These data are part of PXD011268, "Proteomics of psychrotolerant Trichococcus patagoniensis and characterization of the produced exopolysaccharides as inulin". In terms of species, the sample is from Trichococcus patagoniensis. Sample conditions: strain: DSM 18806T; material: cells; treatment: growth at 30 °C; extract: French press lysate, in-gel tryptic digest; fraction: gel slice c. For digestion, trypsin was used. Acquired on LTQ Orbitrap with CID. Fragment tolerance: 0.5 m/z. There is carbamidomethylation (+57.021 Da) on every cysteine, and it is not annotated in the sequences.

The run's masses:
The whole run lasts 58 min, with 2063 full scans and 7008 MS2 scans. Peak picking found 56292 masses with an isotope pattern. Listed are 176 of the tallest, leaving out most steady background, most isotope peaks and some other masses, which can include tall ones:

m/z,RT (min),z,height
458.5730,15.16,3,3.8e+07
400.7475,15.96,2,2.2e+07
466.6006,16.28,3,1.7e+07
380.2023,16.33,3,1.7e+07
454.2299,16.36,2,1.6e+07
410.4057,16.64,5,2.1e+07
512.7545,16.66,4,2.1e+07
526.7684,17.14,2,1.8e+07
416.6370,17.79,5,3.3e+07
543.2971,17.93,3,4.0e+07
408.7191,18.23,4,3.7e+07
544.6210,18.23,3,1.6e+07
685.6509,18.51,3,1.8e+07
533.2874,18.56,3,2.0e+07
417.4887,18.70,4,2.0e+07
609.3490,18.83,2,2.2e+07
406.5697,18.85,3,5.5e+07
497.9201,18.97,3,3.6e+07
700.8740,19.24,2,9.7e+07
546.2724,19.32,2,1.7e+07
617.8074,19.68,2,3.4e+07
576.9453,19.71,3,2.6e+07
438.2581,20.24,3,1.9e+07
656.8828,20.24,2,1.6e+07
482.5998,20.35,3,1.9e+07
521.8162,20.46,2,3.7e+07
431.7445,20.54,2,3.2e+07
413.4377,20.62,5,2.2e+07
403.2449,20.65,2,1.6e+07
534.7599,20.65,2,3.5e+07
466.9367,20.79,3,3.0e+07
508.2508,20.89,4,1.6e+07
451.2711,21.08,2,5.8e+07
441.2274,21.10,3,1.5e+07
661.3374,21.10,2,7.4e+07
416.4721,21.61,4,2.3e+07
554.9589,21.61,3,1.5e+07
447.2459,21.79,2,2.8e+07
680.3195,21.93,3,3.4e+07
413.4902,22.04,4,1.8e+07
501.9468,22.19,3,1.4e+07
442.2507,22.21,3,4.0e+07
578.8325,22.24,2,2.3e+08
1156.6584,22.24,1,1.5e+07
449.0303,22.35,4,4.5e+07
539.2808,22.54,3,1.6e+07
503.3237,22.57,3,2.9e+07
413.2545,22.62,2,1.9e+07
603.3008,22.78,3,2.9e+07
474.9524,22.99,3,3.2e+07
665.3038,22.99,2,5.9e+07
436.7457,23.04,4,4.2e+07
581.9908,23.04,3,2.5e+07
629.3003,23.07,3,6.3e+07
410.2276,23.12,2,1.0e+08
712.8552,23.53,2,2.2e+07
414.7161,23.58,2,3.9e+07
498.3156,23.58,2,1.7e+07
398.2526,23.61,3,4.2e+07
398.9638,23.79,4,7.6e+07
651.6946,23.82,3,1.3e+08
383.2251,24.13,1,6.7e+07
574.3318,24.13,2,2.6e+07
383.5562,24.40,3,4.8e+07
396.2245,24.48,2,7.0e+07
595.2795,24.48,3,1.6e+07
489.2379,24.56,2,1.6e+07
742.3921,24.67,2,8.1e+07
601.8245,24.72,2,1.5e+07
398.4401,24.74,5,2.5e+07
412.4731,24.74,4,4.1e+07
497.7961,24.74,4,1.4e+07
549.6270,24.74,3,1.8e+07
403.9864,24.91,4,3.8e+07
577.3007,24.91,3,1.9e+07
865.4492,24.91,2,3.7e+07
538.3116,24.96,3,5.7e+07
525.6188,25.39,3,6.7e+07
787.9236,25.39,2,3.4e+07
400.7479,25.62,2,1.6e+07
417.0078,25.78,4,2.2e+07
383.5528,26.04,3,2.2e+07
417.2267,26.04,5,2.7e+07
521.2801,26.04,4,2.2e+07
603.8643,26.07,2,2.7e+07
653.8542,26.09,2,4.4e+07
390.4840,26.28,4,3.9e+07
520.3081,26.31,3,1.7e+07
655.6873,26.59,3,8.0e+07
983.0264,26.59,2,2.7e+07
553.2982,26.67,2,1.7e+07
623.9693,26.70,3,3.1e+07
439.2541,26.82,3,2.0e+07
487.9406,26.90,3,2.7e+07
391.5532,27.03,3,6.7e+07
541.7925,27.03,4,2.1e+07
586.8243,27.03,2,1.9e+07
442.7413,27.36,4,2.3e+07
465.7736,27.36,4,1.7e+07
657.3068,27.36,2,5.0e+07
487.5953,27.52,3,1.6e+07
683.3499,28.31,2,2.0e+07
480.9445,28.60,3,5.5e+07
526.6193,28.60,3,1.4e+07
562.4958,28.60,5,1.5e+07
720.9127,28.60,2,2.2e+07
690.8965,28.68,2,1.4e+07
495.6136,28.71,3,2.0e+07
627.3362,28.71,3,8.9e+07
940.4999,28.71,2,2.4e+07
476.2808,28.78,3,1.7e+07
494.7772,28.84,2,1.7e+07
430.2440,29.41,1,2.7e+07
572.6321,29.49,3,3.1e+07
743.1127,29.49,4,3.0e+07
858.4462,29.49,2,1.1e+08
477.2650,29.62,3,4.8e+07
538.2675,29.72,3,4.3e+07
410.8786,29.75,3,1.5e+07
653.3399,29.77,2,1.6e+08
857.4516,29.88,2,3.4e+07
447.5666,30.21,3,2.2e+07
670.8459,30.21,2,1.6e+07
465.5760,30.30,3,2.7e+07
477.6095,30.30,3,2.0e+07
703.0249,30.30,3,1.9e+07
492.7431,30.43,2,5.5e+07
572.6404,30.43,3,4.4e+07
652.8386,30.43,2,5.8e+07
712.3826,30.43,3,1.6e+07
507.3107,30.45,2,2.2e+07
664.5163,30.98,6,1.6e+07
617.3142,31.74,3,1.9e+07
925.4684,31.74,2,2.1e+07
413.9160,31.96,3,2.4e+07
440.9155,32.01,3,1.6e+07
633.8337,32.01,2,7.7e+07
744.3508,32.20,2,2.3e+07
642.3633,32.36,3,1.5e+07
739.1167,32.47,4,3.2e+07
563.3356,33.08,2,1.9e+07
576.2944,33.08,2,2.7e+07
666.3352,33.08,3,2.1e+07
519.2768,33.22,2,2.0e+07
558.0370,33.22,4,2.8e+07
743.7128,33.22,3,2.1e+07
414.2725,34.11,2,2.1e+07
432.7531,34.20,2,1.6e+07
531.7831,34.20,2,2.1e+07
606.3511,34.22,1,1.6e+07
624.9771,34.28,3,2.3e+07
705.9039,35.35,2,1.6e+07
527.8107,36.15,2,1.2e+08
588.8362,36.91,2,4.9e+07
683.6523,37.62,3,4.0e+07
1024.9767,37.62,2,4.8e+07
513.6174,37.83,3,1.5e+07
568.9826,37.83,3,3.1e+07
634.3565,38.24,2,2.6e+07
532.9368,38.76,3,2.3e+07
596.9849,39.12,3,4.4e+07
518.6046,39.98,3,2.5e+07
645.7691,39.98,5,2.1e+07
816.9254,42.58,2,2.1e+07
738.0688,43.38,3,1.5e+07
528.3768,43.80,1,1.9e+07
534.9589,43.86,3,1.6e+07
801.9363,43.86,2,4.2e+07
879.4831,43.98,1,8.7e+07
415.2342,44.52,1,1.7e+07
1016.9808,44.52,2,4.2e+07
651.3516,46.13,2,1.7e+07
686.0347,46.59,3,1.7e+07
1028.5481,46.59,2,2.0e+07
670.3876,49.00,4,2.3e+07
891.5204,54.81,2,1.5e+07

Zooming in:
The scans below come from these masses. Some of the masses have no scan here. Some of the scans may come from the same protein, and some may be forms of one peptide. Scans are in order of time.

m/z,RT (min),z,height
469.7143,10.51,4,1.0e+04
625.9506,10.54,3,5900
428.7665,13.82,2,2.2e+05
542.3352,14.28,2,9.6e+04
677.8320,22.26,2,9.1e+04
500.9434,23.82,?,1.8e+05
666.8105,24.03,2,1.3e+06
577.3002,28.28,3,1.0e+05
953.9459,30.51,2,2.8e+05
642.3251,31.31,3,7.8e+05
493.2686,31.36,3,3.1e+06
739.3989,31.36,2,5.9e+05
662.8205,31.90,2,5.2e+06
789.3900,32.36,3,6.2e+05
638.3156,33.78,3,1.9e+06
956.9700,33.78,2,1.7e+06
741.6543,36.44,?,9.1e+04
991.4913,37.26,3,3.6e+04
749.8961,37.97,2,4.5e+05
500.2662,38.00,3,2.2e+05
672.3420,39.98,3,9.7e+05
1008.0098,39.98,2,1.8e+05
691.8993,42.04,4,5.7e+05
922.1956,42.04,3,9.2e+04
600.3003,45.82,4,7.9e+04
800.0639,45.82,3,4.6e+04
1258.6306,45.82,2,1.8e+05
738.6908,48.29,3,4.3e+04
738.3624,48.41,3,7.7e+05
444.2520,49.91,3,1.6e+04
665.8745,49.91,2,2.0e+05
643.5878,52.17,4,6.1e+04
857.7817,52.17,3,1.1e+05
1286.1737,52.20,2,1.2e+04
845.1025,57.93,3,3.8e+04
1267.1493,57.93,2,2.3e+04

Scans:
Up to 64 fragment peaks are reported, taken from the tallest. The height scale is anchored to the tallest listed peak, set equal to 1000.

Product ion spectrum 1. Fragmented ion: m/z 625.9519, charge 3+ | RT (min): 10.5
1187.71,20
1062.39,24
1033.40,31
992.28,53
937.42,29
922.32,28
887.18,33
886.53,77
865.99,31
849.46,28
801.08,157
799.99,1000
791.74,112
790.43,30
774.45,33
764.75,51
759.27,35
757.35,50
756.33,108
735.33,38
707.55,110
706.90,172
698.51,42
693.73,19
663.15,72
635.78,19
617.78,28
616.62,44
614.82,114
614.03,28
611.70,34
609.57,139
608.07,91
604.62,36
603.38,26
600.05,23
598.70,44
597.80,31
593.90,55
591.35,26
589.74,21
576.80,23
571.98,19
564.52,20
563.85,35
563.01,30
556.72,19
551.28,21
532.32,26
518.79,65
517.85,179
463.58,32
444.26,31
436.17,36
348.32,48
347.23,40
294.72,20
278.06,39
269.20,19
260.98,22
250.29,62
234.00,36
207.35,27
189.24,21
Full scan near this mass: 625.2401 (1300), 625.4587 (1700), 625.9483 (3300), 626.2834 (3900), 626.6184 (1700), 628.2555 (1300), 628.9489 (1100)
What each peak is: 234.00 [y2] | 278.06 [b2] | 551.28 [b5] | 706.90 [y12(2+)] | 707.55 [b12(2+) or y6] | 756.33 [y13(2+)] | 799.99 [y14(2+)]
Call: NYSVSAEDRM(+15.99)EDKTSK 0.99
Source protein: DeoR family transcriptional regulator (C8U37_1323, A0A2T5I8A5)

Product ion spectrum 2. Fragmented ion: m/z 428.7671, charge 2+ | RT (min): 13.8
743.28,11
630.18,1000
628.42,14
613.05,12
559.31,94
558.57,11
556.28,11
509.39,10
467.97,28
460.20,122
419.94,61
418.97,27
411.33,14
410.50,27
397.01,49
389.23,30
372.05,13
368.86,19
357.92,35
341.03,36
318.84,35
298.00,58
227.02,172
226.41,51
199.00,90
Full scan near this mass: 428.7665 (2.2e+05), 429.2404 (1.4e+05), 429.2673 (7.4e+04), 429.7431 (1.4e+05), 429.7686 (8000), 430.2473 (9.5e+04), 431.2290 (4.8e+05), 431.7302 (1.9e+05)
What each peak is: 199.00 [a2] | 227.02 [b2] | 298.00 [b3] | 389.23 [y3] | 397.01 [b4] | 460.20 [y4] | 467.97 [b5] | 559.31 [y5] | 630.18 [y6]
Call: IIAVANQK 0.99
Source protein: Sporulation initiation inhibitor protein Soj (C8U37_11312, A0A2T5IIF2)

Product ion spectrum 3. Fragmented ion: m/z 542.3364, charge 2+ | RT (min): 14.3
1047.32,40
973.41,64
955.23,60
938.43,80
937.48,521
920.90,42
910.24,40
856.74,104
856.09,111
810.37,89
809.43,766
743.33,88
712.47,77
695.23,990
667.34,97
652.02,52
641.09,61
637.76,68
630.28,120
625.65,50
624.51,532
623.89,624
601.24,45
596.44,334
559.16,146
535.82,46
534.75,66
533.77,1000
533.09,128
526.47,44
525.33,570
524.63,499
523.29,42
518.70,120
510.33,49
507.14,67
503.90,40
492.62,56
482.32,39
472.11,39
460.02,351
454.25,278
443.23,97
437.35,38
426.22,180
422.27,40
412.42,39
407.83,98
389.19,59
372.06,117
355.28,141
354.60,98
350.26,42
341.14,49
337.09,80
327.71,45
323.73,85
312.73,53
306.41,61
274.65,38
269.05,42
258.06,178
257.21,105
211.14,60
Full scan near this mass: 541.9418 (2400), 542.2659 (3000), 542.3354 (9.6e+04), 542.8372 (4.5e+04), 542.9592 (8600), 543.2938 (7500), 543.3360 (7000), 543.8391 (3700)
Relative to scan 2, this peptide measures about 227.14 Da heavier. Recurring here: scan 2's y3, y4, y5 and y6. Moved by the same mass: that scan's b2 to 454.25 (b4 here), b3 to 525.33 (b5 here), b4 to 624.51 (b6 here), b5 to 695.23 (b7 here).
What each peak is: 211.14 [b2-NH3] | 257.21 [y2-H2O] | 258.06 [y2-NH3] | 341.14 [b3] | 372.06 [y3-NH3 or y7(2+)] | 389.19 [y3] | 426.22 [a4] | 437.35 [b4-NH3] | 443.23 [y4-NH3] | 454.25 [b4] | 460.02 [y4] | 525.33 [b5] | 526.47 [b5+i] | 533.09 [p-H2O(2+)] | 559.16 [y5] | 624.51 [b6] | 625.65 [b6+i] | 630.28 [y6] | 667.34 [a7] | 695.23 [b7] | 743.33 [y7] | 809.43 [b8] | 810.37 [b8+i] | 937.48 [b9] | 938.43 [b9+i]
Call: ARIIAVANQK 0.99
Source protein: Sporulation initiation inhibitor protein Soj (C8U37_11312, A0A2T5IIF2)

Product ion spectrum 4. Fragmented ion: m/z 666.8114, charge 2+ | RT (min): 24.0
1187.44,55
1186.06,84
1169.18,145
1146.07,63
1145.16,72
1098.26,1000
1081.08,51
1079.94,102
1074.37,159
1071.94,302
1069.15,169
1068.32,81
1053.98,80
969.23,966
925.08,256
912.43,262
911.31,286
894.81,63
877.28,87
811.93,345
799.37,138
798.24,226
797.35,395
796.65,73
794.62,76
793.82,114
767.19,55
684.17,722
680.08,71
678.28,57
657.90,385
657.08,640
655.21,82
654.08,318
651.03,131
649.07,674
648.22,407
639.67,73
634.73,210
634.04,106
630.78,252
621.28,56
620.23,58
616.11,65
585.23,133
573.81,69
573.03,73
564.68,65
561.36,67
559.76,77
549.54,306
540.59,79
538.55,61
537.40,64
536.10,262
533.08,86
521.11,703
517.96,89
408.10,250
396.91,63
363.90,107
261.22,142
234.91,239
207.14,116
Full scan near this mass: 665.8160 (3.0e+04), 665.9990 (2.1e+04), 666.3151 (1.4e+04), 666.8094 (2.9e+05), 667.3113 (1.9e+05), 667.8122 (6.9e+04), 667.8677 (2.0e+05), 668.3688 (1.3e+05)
What each peak is: 234.91 [b2] | 261.22 [y2] | 363.90 [b3] | 408.10 [y3] | 517.96 [b5-H2O] | 521.11 [y4] | 536.10 [b5] | 540.59 [y9-H2O(2+)] | 549.54 [y9(2+)] | 585.23 [y10(2+)] | 649.07 [b6] | 684.17 [y5] | 797.35 [y6] | 798.24 [y6+i] | 811.93 [b7] | 925.08 [b8] | 969.23 [y8] | 1098.26 [y9] | 1169.18 [y10 or b10-NH3]
Call: YAEGDLYLM(+15.99)NK 0.99
Source protein: Glycosyltransferase involved in cell wall biosynthesis (C8U37_10238, A0A2T5IQ25)

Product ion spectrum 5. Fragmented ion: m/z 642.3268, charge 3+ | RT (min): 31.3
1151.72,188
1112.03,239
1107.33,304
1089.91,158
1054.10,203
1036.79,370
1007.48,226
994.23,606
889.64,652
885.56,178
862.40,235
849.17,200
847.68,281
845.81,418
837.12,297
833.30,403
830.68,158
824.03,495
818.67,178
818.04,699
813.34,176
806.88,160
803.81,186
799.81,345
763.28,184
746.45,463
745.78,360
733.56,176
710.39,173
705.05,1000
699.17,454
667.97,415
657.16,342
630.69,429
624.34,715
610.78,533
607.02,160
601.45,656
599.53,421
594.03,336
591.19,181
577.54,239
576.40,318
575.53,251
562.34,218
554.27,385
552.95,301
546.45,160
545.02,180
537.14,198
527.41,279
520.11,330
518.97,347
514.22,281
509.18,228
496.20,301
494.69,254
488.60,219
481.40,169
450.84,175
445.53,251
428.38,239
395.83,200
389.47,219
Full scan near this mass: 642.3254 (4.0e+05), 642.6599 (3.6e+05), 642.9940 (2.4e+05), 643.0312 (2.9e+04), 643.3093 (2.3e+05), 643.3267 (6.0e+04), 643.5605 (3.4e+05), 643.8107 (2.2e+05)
What each peak is: 488.60 [y9(2+)] | 518.97 [b9(2+)] | 554.27 [b10(2+)] | 591.19 [y5] | 610.78 [b11(2+)] | 667.97 [b12(2+)] | 705.05 [y6] | 833.30 [b15(2+)] | 845.81 [y15(2+)] | 889.64 [b16(2+) or y8] | 1107.33 [b10]
Call: AYSYHVNNSALNM(+15.99)LALK 0.90
Source protein: Glycosyltransferase involved in cell wall biosynthesis (C8U37_10238, A0A2T5IQ25)

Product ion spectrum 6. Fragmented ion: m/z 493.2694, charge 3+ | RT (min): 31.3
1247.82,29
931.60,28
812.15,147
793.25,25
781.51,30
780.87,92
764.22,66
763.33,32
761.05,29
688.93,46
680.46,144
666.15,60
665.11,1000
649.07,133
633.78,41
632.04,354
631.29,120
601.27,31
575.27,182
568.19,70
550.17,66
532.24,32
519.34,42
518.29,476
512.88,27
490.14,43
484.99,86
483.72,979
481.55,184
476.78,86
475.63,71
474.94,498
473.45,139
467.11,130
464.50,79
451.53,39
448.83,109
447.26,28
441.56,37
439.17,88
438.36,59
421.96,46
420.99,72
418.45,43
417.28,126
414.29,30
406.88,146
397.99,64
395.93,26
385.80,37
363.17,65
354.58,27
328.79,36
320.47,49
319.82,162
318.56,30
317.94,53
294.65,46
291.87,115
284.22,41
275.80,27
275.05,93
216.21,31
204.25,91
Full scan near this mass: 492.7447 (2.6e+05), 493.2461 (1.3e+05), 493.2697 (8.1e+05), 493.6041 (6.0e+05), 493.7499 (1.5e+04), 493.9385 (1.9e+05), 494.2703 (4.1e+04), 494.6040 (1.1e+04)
What each peak is: 216.21 [b2] | 275.05 [y2] | 473.45 [y8(2+)] | 575.27 [y10(2+)] | 601.27 [y5-NH3] | 632.04 [y11(2+)] | 688.93 [y12(2+)]
Call: TNLGFEVVDEVKK 0.80 / TNIGNIFTGIKDGK 0.05
Source protein: Sporulation initiation inhibitor protein Soj (C8U37_11312, A0A2T5IIF2), if the peptide is right

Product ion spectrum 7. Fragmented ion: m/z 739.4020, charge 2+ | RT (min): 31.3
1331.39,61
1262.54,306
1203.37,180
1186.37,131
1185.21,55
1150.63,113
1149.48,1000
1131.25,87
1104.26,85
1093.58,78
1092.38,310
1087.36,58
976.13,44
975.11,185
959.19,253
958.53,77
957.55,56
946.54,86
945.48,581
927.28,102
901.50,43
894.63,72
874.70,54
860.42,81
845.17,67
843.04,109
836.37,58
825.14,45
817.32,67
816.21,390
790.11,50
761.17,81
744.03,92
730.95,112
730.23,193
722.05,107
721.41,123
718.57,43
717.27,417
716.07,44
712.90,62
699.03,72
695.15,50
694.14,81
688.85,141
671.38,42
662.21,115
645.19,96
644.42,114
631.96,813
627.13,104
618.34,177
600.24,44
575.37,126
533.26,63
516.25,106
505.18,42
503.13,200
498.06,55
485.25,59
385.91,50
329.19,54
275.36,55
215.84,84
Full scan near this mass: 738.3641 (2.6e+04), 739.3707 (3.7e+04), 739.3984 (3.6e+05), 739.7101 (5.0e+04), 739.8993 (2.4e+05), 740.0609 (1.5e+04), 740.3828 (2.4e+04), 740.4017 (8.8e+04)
What each peak is: 215.84 [b2] | 329.19 [b3] | 385.91 [b4] | 485.25 [y4-H2O] | 503.13 [y4] | 505.18 [a5] | 516.25 [b5-NH3] | 533.26 [b5] | 575.37 [y10(2+)] | 600.24 [y5-H2O] | 618.34 [y5] | 631.96 [y11(2+)] | 662.21 [b6] | 688.85 [y12(2+)] | 717.27 [y6] | 730.23 [p-H2O(2+)] | 761.17 [b7] | 816.21 [y7] | 817.32 [y7+i] | 860.42 [b8] | 927.28 [y8-H2O] | 945.48 [y8] | 946.54 [y8+i] | 975.11 [b9] | 976.13 [b9+i] | 1087.36 [b10-NH3] | 1092.38 [y9] | 1093.58 [y9+i] | 1104.26 [b10] | 1149.48 [y10] | 1150.63 [y10+i] | 1186.37 [b11-NH3] | 1203.37 [b11] | 1262.54 [y11] | 1331.39 [b12]
Call: TNLGFEVVDEVKK 0.99
Source protein: Sporulation initiation inhibitor protein Soj (C8U37_11312, A0A2T5IIF2)

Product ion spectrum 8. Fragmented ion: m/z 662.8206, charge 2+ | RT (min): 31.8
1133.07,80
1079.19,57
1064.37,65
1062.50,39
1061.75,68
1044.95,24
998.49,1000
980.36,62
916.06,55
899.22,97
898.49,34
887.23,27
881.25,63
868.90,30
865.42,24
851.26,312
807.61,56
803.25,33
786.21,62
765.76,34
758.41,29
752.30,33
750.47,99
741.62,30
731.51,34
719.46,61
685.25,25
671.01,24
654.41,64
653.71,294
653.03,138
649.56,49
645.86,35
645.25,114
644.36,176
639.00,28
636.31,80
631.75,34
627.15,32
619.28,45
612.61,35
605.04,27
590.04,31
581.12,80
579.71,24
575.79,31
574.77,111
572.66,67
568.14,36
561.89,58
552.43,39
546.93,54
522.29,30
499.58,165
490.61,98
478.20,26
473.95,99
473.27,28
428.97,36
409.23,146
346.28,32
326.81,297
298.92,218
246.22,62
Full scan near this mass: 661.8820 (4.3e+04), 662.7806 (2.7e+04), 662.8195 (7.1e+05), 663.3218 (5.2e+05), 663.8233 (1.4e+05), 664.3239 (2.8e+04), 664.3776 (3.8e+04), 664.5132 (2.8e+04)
What each peak is: no ion series assigned
Call: unknown

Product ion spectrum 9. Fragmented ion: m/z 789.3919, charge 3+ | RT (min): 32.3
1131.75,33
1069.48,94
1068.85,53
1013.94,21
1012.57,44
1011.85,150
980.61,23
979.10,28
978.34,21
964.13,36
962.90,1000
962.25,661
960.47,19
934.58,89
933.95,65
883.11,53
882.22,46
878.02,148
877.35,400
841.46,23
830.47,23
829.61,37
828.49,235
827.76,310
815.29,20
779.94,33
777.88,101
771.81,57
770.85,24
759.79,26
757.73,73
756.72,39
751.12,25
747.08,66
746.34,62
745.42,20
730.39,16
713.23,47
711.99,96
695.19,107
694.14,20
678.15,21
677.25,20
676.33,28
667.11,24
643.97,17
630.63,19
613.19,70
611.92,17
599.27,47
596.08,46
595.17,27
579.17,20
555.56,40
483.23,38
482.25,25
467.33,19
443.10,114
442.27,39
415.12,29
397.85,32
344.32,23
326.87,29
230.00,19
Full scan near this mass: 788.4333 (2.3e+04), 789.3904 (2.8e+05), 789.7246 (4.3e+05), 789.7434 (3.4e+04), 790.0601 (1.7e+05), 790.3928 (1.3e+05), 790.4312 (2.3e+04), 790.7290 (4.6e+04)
What each peak is: 230.00 [b2] | 443.10 [b4] | 595.17 [b6-H2O] | 613.19 [b6] | 695.19 [b7-NH3] | 711.99 [b7] | 746.34 [y14(2+)] | 827.76 [y15(2+)] | 877.35 [y16(2+)] | 933.95 [y17(2+)] | 962.90 [y18(2+)] | 1011.85 [y19(2+)] | 1069.48 [y20(2+)]
Call: NDNVGLVYCASNIVSANGSQKR 0.90
Source protein: Glycosyltransferase involved in cell wall biosynthesis (C8U37_10238, A0A2T5IQ25)

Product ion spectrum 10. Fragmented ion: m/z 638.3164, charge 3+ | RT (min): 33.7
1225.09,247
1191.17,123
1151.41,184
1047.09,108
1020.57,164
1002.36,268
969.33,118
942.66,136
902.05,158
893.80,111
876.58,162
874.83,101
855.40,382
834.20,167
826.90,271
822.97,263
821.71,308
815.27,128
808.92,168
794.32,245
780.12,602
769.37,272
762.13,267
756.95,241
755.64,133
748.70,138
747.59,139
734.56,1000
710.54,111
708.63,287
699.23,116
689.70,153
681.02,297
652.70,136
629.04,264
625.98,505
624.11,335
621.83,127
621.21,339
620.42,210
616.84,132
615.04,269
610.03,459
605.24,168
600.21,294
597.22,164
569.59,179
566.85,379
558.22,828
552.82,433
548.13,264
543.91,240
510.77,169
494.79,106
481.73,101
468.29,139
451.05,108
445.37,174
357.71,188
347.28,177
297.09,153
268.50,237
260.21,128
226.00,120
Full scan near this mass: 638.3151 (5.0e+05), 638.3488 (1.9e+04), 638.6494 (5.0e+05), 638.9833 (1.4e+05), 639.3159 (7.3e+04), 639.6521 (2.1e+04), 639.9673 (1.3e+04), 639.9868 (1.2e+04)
What each peak is: 510.77 [b10(2+)] | 558.22 [b11-H2O(2+)] | 616.84 [b12(2+)] | 708.63 [y12(2+)] | 756.95 [y13(2+)] | 780.12 [y6] | 1020.57 [b10]
Call: LSEAPSYGQSIVDYDIR 0.90
Source protein: Sporulation initiation inhibitor protein Soj (C8U37_11312, A0A2T5IIF2)

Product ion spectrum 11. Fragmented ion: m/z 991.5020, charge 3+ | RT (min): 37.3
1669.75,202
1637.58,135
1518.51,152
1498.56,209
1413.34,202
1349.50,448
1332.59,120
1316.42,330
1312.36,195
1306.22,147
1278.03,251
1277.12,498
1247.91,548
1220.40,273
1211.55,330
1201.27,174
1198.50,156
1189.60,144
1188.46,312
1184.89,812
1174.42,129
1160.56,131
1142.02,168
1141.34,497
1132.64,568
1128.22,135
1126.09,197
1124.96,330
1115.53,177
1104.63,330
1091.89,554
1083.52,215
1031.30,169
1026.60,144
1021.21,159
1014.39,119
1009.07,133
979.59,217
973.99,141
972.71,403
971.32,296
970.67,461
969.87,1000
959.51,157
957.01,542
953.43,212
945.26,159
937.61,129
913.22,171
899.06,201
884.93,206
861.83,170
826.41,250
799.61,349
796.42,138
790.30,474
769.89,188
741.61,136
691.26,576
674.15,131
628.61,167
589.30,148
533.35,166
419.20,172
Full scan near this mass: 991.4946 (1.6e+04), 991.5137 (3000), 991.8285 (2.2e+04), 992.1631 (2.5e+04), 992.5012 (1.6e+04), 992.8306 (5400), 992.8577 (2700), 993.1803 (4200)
What each peak is: 419.20 [y4] | 533.35 [y5] | 691.26 [y7] | 790.30 [y8] | 799.61 [y15(2+)] | 884.93 [y17(2+)] | 1026.60 [b18-H2O(2+)] | 1091.89 [b19(2+)] | 1104.63 [y11] | 1132.64 [b20-H2O(2+)] | 1141.34 [b20(2+)] | 1160.56 [y22-H2O(2+)] | 1184.89 [b21(2+)] | 1211.55 [b22-H2O(2+)] | 1220.40 [b22(2+)] | 1306.22 [b24(2+)] | 1316.42 [y24(2+)] | 1349.50 [b25(2+)] | 1498.56 [y14] | 1637.58 [b14]
Call: QLVYMKNDNVGLVYCASNIVSANGSQK 0.90
Source protein: Glycosyltransferase involved in cell wall biosynthesis (C8U37_10238, A0A2T5IQ25)

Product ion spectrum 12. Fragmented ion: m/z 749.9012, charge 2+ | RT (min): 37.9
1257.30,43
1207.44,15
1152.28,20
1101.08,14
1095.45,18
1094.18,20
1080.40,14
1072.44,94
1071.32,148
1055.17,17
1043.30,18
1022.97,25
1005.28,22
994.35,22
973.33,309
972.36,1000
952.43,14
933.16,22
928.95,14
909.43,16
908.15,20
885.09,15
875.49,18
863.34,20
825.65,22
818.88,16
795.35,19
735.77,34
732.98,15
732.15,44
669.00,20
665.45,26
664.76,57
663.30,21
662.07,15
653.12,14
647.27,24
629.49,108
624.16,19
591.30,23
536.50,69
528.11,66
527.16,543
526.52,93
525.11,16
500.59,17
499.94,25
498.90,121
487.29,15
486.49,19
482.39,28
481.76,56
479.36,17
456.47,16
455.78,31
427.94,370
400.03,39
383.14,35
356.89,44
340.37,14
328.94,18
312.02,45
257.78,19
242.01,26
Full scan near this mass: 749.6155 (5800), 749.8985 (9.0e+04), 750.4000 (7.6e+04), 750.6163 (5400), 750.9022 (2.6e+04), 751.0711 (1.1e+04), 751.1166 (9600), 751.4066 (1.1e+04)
What each peak is: 242.01 [b3] | 400.03 [a4] | 427.94 [b4] | 498.90 [a5] | 527.16 [b5] | 528.11 [b5+i] | 591.30 [y5] | 629.49 [y11(2+)] | 664.76 [y12(2+)] | 972.36 [y9] | 973.33 [y9+i] | 1005.28 [b10-H2O] | 1071.32 [y10] | 1072.44 [y10+i] | 1257.30 [y11]
Call: VAAWVPQGVDAVMR 0.99
Source protein: Uncharacterized protein (C8U37_10199, A0A2T5IR23)

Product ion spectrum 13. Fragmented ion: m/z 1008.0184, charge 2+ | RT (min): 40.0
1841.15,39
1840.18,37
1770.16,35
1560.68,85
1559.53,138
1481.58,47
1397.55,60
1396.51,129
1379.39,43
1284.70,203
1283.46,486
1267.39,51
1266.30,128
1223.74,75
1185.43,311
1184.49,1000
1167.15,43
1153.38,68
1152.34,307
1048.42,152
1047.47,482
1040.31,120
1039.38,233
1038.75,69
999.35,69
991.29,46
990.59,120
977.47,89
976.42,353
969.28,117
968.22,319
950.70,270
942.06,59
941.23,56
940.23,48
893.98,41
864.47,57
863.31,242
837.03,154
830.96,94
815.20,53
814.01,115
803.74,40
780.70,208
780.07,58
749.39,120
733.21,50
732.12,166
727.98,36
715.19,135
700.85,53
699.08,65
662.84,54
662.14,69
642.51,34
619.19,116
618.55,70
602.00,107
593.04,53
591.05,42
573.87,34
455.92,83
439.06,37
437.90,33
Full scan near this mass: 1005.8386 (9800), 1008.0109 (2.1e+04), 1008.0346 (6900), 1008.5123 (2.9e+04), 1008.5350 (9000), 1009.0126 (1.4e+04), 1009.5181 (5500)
What each peak is: 437.90 [b4-H2O] | 439.06 [b4-NH3] | 455.92 [b4] | 591.05 [a5] | 602.00 [b5-NH3] | 619.19 [b5] | 662.14 [y6] | 715.19 [b6-NH3] | 732.12 [b6 or y7-NH3] | 749.39 [y7] | 780.70 [y14(2+)] | 837.03 [y15(2+)] | 863.31 [y8] | 864.47 [y8+i] | 940.23 [a8] | 950.70 [y17(2+)] | 968.22 [b8] | 969.28 [b8+i] | 976.42 [y9] | 977.47 [y9+i] | 1039.38 [b9] | 1040.31 [b9+i] | 1047.47 [y10] | 1048.42 [y10+i] | 1152.34 [b10] | 1153.38 [b10+i] | 1184.49 [y11] | 1185.43 [y11+i] | 1266.30 [b11 or y12-NH3] | 1283.46 [y12] | 1379.39 [y13-NH3] | 1396.51 [y13] | 1397.55 [y13+i] | 1481.58 [b14] | 1559.53 [y14] | 1560.68 [y14+i]
Call: DNIIYIVHAINSGACQAR 0.99
Source protein: Glycosyltransferase involved in cell wall biosynthesis (C8U37_10238, A0A2T5IQ25)

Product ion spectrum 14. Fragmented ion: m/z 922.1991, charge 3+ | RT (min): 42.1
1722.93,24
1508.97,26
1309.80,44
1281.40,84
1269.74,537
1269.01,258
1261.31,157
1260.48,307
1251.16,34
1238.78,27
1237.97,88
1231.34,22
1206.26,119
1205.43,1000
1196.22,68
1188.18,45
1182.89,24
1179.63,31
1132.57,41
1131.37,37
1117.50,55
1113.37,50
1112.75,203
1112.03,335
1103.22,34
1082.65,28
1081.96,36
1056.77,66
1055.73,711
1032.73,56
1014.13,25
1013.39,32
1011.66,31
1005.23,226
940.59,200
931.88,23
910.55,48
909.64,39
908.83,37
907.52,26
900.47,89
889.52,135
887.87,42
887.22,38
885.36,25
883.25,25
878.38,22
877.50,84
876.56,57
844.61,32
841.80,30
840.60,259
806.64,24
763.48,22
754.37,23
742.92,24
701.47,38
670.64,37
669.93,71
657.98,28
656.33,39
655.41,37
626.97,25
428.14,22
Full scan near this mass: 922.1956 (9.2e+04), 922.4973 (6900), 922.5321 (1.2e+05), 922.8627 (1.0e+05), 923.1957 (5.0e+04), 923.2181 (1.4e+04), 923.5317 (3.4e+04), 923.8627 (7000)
What each peak is: 655.41 [b5] | 669.93 [y13(2+)] | 701.47 [y7] | 840.60 [y23-H2O(3+)] | 876.56 [y17(2+)] | 885.36 [b7] | 889.52 [y24(3+)] | 940.59 [y18(2+)] | 1005.23 [y19(2+)] | 1013.39 [b8] | 1032.73 [b18(2+)] | 1055.73 [y20(2+)] | 1112.03 [y21(2+)] | 1188.18 [b21(2+)] | 1205.43 [y22(2+)] | 1237.97 [b22(2+)] | 1260.48 [y23-H2O(2+)] | 1269.01 [y23(2+)] | 1281.40 [b23(2+)]
Call: VKQWLTEQVQSVGLRPVDVVLVSGK 0.99
Source protein: Uncharacterized protein (C8U37_10199, A0A2T5IR23)

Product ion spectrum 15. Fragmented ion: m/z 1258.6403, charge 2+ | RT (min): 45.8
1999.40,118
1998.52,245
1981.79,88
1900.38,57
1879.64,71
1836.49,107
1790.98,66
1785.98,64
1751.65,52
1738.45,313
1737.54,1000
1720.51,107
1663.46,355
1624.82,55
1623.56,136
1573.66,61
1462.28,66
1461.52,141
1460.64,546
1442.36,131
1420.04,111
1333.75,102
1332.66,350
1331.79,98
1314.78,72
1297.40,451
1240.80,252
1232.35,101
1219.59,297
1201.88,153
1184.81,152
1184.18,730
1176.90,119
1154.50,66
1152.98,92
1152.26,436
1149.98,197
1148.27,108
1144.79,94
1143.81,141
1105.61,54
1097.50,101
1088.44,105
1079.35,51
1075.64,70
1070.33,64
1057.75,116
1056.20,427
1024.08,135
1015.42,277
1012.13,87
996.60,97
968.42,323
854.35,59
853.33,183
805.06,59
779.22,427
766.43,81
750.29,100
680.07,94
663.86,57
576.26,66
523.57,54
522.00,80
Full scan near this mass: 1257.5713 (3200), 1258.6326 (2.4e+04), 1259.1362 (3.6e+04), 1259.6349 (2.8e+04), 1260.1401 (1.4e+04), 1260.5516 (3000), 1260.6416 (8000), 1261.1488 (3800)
What each peak is: 680.07 [b6] | 766.43 [y7] | 779.22 [b7] | 853.33 [y8] | 854.35 [y8+i] | 968.42 [y9] | 1024.08 [y18(2+)] | 1056.20 [b9] | 1088.44 [y19(2+)] | 1097.50 [y10] | 1152.26 [y20(2+)] | 1184.18 [y11] | 1201.88 [y21(2+)] | 1219.59 [b10] | 1297.40 [y12] | 1332.66 [b11] | 1333.75 [b11+i] | 1442.36 [y13-H2O] | 1460.64 [y13] | 1461.52 [y13+i] | 1623.56 [y14] | 1663.46 [b14] | 1720.51 [y15-NH3] | 1737.54 [y15] | 1738.45 [y15+i] | 1836.49 [y16] | 1981.79 [b17-NH3]
Call: LVQEPLVNYYLSEDSTFSNVAK 0.99
Source protein: Glycosyltransferase involved in cell wall biosynthesis (C8U37_10238, A0A2T5IQ25)

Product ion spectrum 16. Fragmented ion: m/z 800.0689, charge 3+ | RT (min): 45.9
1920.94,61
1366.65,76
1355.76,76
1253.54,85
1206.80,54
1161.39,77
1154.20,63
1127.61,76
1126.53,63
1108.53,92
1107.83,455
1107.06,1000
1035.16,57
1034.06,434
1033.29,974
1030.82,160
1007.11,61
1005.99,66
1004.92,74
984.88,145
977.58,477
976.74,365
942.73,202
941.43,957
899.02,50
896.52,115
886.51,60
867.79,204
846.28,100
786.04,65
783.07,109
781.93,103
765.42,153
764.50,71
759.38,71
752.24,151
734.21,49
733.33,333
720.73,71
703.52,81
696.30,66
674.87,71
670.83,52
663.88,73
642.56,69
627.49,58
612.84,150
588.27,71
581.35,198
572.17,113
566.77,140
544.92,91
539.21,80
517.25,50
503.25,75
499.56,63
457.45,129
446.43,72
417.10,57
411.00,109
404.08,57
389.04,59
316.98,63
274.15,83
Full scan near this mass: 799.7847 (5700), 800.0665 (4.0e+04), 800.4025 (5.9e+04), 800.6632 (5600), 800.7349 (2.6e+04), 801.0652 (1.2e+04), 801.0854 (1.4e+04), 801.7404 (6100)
What each peak is: 446.43 [b4] | 503.25 [y12(3+)] | 581.35 [y9(2+)] | 670.83 [b17(3+)] | 674.87 [b12-H2O(2+)] | 696.30 [y11(2+)] | 733.33 [y6] | 734.21 [y6+i] | 759.38 [b7-H2O] | 846.28 [y7] | 867.79 [y14(2+) or b15-H2O(2+)] | 941.43 [y15(2+) or b16(2+)] | 976.74 [y16(2+)] | 1033.29 [y17(2+)] | 1107.06 [y18(2+)] | 1126.53 [b19(2+)] | 1366.65 [b12]
Call: GKFIAFLDDDDEWISEKLEK 0.99
Source protein: Glycosyltransferase involved in cell wall biosynthesis (C8U37_10238, A0A2T5IQ25)

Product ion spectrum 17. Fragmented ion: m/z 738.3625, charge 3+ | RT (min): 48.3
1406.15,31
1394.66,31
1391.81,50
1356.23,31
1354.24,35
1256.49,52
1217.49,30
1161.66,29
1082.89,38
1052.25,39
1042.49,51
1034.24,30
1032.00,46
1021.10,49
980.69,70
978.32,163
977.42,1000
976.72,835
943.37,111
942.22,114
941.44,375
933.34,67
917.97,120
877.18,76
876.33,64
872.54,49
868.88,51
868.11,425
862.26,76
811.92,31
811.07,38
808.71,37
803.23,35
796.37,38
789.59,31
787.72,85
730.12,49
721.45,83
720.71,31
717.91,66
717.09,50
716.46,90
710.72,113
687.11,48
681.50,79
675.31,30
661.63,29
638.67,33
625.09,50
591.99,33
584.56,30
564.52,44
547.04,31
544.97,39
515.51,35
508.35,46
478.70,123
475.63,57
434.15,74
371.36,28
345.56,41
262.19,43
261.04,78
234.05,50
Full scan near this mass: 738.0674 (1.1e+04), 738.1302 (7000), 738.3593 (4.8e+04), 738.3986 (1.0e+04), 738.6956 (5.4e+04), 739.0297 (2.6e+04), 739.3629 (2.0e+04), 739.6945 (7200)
What each peak is: 261.04 [b2] | 716.46 [y6-NH3] | 868.11 [y14(2+)] | 941.44 [y15(2+)] | 977.42 [y16(2+)] | 1161.66 [y9] | 1391.81 [y11]
Call: FIAFLDDDDEWISEKLEK 0.90
Source protein: Glycosyltransferase involved in cell wall biosynthesis (C8U37_10238, A0A2T5IQ25)

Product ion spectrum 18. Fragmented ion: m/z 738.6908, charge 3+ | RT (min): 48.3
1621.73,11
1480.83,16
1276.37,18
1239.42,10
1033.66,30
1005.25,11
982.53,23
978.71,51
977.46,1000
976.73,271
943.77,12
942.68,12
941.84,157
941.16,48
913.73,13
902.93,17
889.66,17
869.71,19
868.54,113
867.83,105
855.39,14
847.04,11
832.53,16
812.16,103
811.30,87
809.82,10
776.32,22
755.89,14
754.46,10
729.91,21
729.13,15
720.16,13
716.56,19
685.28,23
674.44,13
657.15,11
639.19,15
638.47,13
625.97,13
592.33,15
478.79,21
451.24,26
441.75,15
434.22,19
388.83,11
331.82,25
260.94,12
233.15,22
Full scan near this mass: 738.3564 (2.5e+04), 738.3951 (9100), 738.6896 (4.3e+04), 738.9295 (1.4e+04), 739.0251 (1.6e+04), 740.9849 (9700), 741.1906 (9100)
What each peak is: 233.15 [a2] | 331.82 [b3] | 478.79 [b4] | 811.30 [y13(2+)] | 867.83 [y14(2+)] | 941.84 [y15(2+)] | 977.46 [y16(2+)] | 1276.37 [y10]
Call: FIAFLDDDDEWISEKLEK with an M+1 precursor 0.90
Source protein: Glycosyltransferase involved in cell wall biosynthesis (C8U37_10238, A0A2T5IQ25)

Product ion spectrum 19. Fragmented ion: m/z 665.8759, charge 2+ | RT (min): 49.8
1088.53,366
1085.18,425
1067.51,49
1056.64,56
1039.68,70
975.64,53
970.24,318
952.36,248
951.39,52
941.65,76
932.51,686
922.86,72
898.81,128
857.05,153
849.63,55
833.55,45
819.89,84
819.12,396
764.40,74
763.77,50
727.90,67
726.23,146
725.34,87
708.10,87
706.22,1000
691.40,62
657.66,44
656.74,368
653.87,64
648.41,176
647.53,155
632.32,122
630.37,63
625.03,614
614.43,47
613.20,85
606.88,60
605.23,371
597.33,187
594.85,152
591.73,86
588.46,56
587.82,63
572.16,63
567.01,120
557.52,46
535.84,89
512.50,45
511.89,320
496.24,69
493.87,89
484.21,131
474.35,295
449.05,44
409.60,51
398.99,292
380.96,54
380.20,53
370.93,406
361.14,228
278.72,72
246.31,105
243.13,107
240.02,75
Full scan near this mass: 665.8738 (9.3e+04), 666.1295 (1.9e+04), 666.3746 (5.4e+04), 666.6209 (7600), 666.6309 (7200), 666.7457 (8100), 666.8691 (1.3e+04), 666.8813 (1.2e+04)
What each peak is: 243.13 [b2] | 361.14 [y3] | 370.93 [a4] | 380.96 [b4-H2O] | 398.99 [b4] | 484.21 [a5] | 511.89 [b5] | 535.84 [y10-H2O(2+)] | 605.23 [y5] | 625.03 [b6] | 656.74 [p-H2O(2+)] | 706.22 [y6] | 708.10 [b7-H2O] | 726.23 [b7] | 819.12 [y7] | 857.05 [b8] | 932.51 [y8] | 952.36 [b9-H2O] | 970.24 [b9] | 1067.51 [b10-H2O] | 1085.18 [b10] | 1088.53 [y10]
Call: LEGVLLTMLDAR 0.99
Source protein: Sporulation initiation inhibitor protein Soj (C8U37_11312, A0A2T5IIF2)

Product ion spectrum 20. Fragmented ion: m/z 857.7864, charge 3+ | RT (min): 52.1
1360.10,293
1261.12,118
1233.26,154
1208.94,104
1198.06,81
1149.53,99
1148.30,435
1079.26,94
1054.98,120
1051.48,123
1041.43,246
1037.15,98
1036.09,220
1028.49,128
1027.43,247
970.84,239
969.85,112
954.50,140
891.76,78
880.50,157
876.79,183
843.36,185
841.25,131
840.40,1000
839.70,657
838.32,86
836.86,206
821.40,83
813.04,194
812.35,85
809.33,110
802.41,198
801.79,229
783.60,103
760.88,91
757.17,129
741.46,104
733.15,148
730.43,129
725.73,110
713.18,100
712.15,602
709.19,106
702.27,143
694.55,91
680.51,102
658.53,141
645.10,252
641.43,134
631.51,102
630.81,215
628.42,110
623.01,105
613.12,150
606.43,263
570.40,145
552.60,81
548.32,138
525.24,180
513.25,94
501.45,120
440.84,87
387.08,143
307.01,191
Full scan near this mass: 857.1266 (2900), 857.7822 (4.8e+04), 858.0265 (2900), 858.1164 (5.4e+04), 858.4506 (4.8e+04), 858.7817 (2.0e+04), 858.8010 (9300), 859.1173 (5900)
What each peak is: 387.08 [y3 or a4] | 525.24 [b5-H2O or b9(2+)] | 606.43 [y10(2+)] | 631.51 [b11(2+)] | 712.15 [y12(2+)] | 801.79 [b14(2+)] | 840.40 [y7] | 841.25 [y7+i] | 891.76 [y15-H2O(2+)] | 1036.09 [b18(2+)] | 1079.26 [y18(2+)] | 1148.30 [b10]
Call: ADVEKDIYDVLVNQEPIENVIR 0.99
Source protein: Sporulation initiation inhibitor protein Soj (C8U37_11312, A0A2T5IIF2)

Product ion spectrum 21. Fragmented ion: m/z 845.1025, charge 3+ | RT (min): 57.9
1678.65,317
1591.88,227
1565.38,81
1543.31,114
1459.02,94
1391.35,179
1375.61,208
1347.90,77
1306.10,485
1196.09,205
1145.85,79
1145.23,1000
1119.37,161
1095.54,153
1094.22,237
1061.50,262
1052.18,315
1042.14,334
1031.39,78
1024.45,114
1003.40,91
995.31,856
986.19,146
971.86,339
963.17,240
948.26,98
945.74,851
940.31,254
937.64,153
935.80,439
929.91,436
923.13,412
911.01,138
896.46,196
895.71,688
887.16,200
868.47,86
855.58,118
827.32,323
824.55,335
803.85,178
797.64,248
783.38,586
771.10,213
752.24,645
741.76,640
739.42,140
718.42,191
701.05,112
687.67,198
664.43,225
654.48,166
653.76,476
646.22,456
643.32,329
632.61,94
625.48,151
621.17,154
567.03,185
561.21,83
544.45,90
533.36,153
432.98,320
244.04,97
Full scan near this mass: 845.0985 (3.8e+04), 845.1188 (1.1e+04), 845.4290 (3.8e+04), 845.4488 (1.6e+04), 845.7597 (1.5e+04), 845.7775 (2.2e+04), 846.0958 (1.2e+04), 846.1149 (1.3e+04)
What each peak is: 244.04 [y2] | 544.45 [y5] | 643.32 [y6] | 783.38 [b14(2+)] | 855.58 [y8] | 911.01 [y16(2+)] | 945.74 [b17(2+)] | 995.31 [b18(2+)] | 1024.45 [y18(2+)] | 1145.85 [b21(2+)] | 1591.88 [y14] | 1678.65 [b15]
Call: ALDSVVQQTMTDFEIIVVNDAPK 0.90
Source protein: Glycosyltransferase involved in cell wall biosynthesis (C8U37_10238, A0A2T5IQ25)

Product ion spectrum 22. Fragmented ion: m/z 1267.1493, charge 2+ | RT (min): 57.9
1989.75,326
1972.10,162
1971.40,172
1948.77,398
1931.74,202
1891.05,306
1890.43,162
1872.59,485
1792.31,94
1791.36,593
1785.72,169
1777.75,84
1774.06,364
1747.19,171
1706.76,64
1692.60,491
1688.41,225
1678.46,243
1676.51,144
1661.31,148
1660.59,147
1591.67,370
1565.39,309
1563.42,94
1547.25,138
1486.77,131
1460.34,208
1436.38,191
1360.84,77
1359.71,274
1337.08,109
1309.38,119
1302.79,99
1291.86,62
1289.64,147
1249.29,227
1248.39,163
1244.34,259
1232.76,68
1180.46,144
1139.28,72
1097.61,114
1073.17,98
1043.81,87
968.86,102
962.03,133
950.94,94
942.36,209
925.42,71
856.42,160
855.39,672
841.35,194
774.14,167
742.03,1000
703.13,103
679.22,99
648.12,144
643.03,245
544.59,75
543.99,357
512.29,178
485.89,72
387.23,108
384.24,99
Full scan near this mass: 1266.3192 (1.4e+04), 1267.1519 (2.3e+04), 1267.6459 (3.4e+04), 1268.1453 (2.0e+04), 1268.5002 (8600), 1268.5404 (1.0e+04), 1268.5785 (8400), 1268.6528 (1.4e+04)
The same neutral mass as scan 21, at another charge and at about the same time. Recurring here: that scan's b15, y5, y6, y8 and y14.
What each peak is: 485.89 [b5] | 543.99 [y5] | 643.03 [y6] | 742.03 [y7] | 841.35 [b8] | 855.39 [y8] | 856.42 [y8+i] | 925.42 [b9-NH3] | 942.36 [b9] | 1073.17 [b10] | 1097.61 [y10] | 1244.34 [y11] | 1359.71 [y12] | 1360.84 [y12+i] | 1436.38 [b13] | 1460.34 [y13] | 1565.39 [b14] | 1591.67 [y14] | 1660.59 [b15-H2O] | 1678.46 [b15] | 1692.60 [y15] | 1872.59 [b17-H2O] | 1931.74 [y17-NH3] | 1948.77 [y17] | 1989.75 [b18]
Call: ALDSVVQQTMTDFEIIVVNDAPK 0.99
Source protein: Glycosyltransferase involved in cell wall biosynthesis (C8U37_10238, A0A2T5IQ25)

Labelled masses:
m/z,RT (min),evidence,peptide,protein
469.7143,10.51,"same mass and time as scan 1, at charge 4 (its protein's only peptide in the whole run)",NYSVSAEDRM(+15.99)EDKTSK,DeoR family transcriptional regulator (A0A2T5I8A5) (rests on one peptide)
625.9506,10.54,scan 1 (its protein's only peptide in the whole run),NYSVSAEDRM(+15.99)EDKTSK,DeoR family transcriptional regulator (A0A2T5I8A5) (rests on one peptide)
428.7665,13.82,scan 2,IIAVANQK,Sporulation initiation inhibitor protein Soj (A0A2T5IIF2)
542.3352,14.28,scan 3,ARIIAVANQK,Sporulation initiation inhibitor protein Soj (A0A2T5IIF2)
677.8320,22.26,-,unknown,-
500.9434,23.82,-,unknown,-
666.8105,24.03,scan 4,YAEGDLYLM(+15.99)NK,Glycosyltransferase involved in cell wall biosynthesis (A0A2T5IQ25)
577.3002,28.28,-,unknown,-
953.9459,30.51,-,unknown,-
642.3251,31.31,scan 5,AYSYHVNNSALNM(+15.99)LALK,Glycosyltransferase involved in cell wall biosynthesis (A0A2T5IQ25)
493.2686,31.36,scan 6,TNLGFEVVDEVKK (uncertain),"Sporulation initiation inhibitor protein Soj (A0A2T5IIF2), if the peptide is right"
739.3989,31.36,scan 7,TNLGFEVVDEVKK,Sporulation initiation inhibitor protein Soj (A0A2T5IIF2)
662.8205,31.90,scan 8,unknown,-
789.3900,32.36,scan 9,NDNVGLVYCASNIVSANGSQKR,Glycosyltransferase involved in cell wall biosynthesis (A0A2T5IQ25)
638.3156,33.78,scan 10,LSEAPSYGQSIVDYDIR,Sporulation initiation inhibitor protein Soj (A0A2T5IIF2)
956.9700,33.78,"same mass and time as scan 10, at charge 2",LSEAPSYGQSIVDYDIR,Sporulation initiation inhibitor protein Soj (A0A2T5IIF2)
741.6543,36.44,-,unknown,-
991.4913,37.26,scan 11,QLVYMKNDNVGLVYCASNIVSANGSQK,Glycosyltransferase involved in cell wall biosynthesis (A0A2T5IQ25)
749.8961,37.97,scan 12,VAAWVPQGVDAVMR,Uncharacterized protein (A0A2T5IR23)
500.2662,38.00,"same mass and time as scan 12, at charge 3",VAAWVPQGVDAVMR,Uncharacterized protein (A0A2T5IR23)
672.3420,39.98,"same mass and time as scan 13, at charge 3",DNIIYIVHAINSGACQAR,Glycosyltransferase involved in cell wall biosynthesis (A0A2T5IQ25)
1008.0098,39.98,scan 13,DNIIYIVHAINSGACQAR,Glycosyltransferase involved in cell wall biosynthesis (A0A2T5IQ25)
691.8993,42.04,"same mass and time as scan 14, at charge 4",VKQWLTEQVQSVGLRPVDVVLVSGK,Uncharacterized protein (A0A2T5IR23)
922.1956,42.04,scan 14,VKQWLTEQVQSVGLRPVDVVLVSGK,Uncharacterized protein (A0A2T5IR23)
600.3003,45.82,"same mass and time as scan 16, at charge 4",GKFIAFLDDDDEWISEKLEK,Glycosyltransferase involved in cell wall biosynthesis (A0A2T5IQ25)
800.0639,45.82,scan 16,GKFIAFLDDDDEWISEKLEK,Glycosyltransferase involved in cell wall biosynthesis (A0A2T5IQ25)
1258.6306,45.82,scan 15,LVQEPLVNYYLSEDSTFSNVAK,Glycosyltransferase involved in cell wall biosynthesis (A0A2T5IQ25)
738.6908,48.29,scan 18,FIAFLDDDDEWISEKLEK with an M+1 precursor,Glycosyltransferase involved in cell wall biosynthesis (A0A2T5IQ25)
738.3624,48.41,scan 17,FIAFLDDDDEWISEKLEK,Glycosyltransferase involved in cell wall biosynthesis (A0A2T5IQ25)
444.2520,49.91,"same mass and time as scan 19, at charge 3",LEGVLLTMLDAR,Sporulation initiation inhibitor protein Soj (A0A2T5IIF2)
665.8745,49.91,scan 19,LEGVLLTMLDAR,Sporulation initiation inhibitor protein Soj (A0A2T5IIF2)
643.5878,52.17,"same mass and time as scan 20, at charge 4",ADVEKDIYDVLVNQEPIENVIR,Sporulation initiation inhibitor protein Soj (A0A2T5IIF2)
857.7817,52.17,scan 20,ADVEKDIYDVLVNQEPIENVIR,Sporulation initiation inhibitor protein Soj (A0A2T5IIF2)
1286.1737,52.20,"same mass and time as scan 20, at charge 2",ADVEKDIYDVLVNQEPIENVIR,Sporulation initiation inhibitor protein Soj (A0A2T5IIF2)
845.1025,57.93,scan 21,ALDSVVQQTMTDFEIIVVNDAPK,Glycosyltransferase involved in cell wall biosynthesis (A0A2T5IQ25)
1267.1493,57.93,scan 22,ALDSVVQQTMTDFEIIVVNDAPK,Glycosyltransferase involved in cell wall biosynthesis (A0A2T5IQ25)

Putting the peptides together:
- Scans 2, 3, 7, 10, 19 and 20: 6 peptides of Sporulation initiation inhibitor protein Soj (C8U37_11312, A0A2T5IIF2). These scans cover residues 2-11, 54-75, 178-202 and 219-235 of its 254 residues. Scan 6 may belong here too.
- Scans 4, 5, 9, 11, 13, 15, 16, 17, 18, 21 and 22: 9 peptides of Glycosyltransferase involved in cell wall biosynthesis (C8U37_10238, A0A2T5IQ25). These scans cover residues 21-43, 61-78, 87-134, 197-229 and 240-256 of its 312 residues.
- Scans 12 and 14: 2 peptides of Uncharacterized protein (C8U37_10199, A0A2T5IR23). These scans cover residues 127-151 and 358-371 of its 375 residues.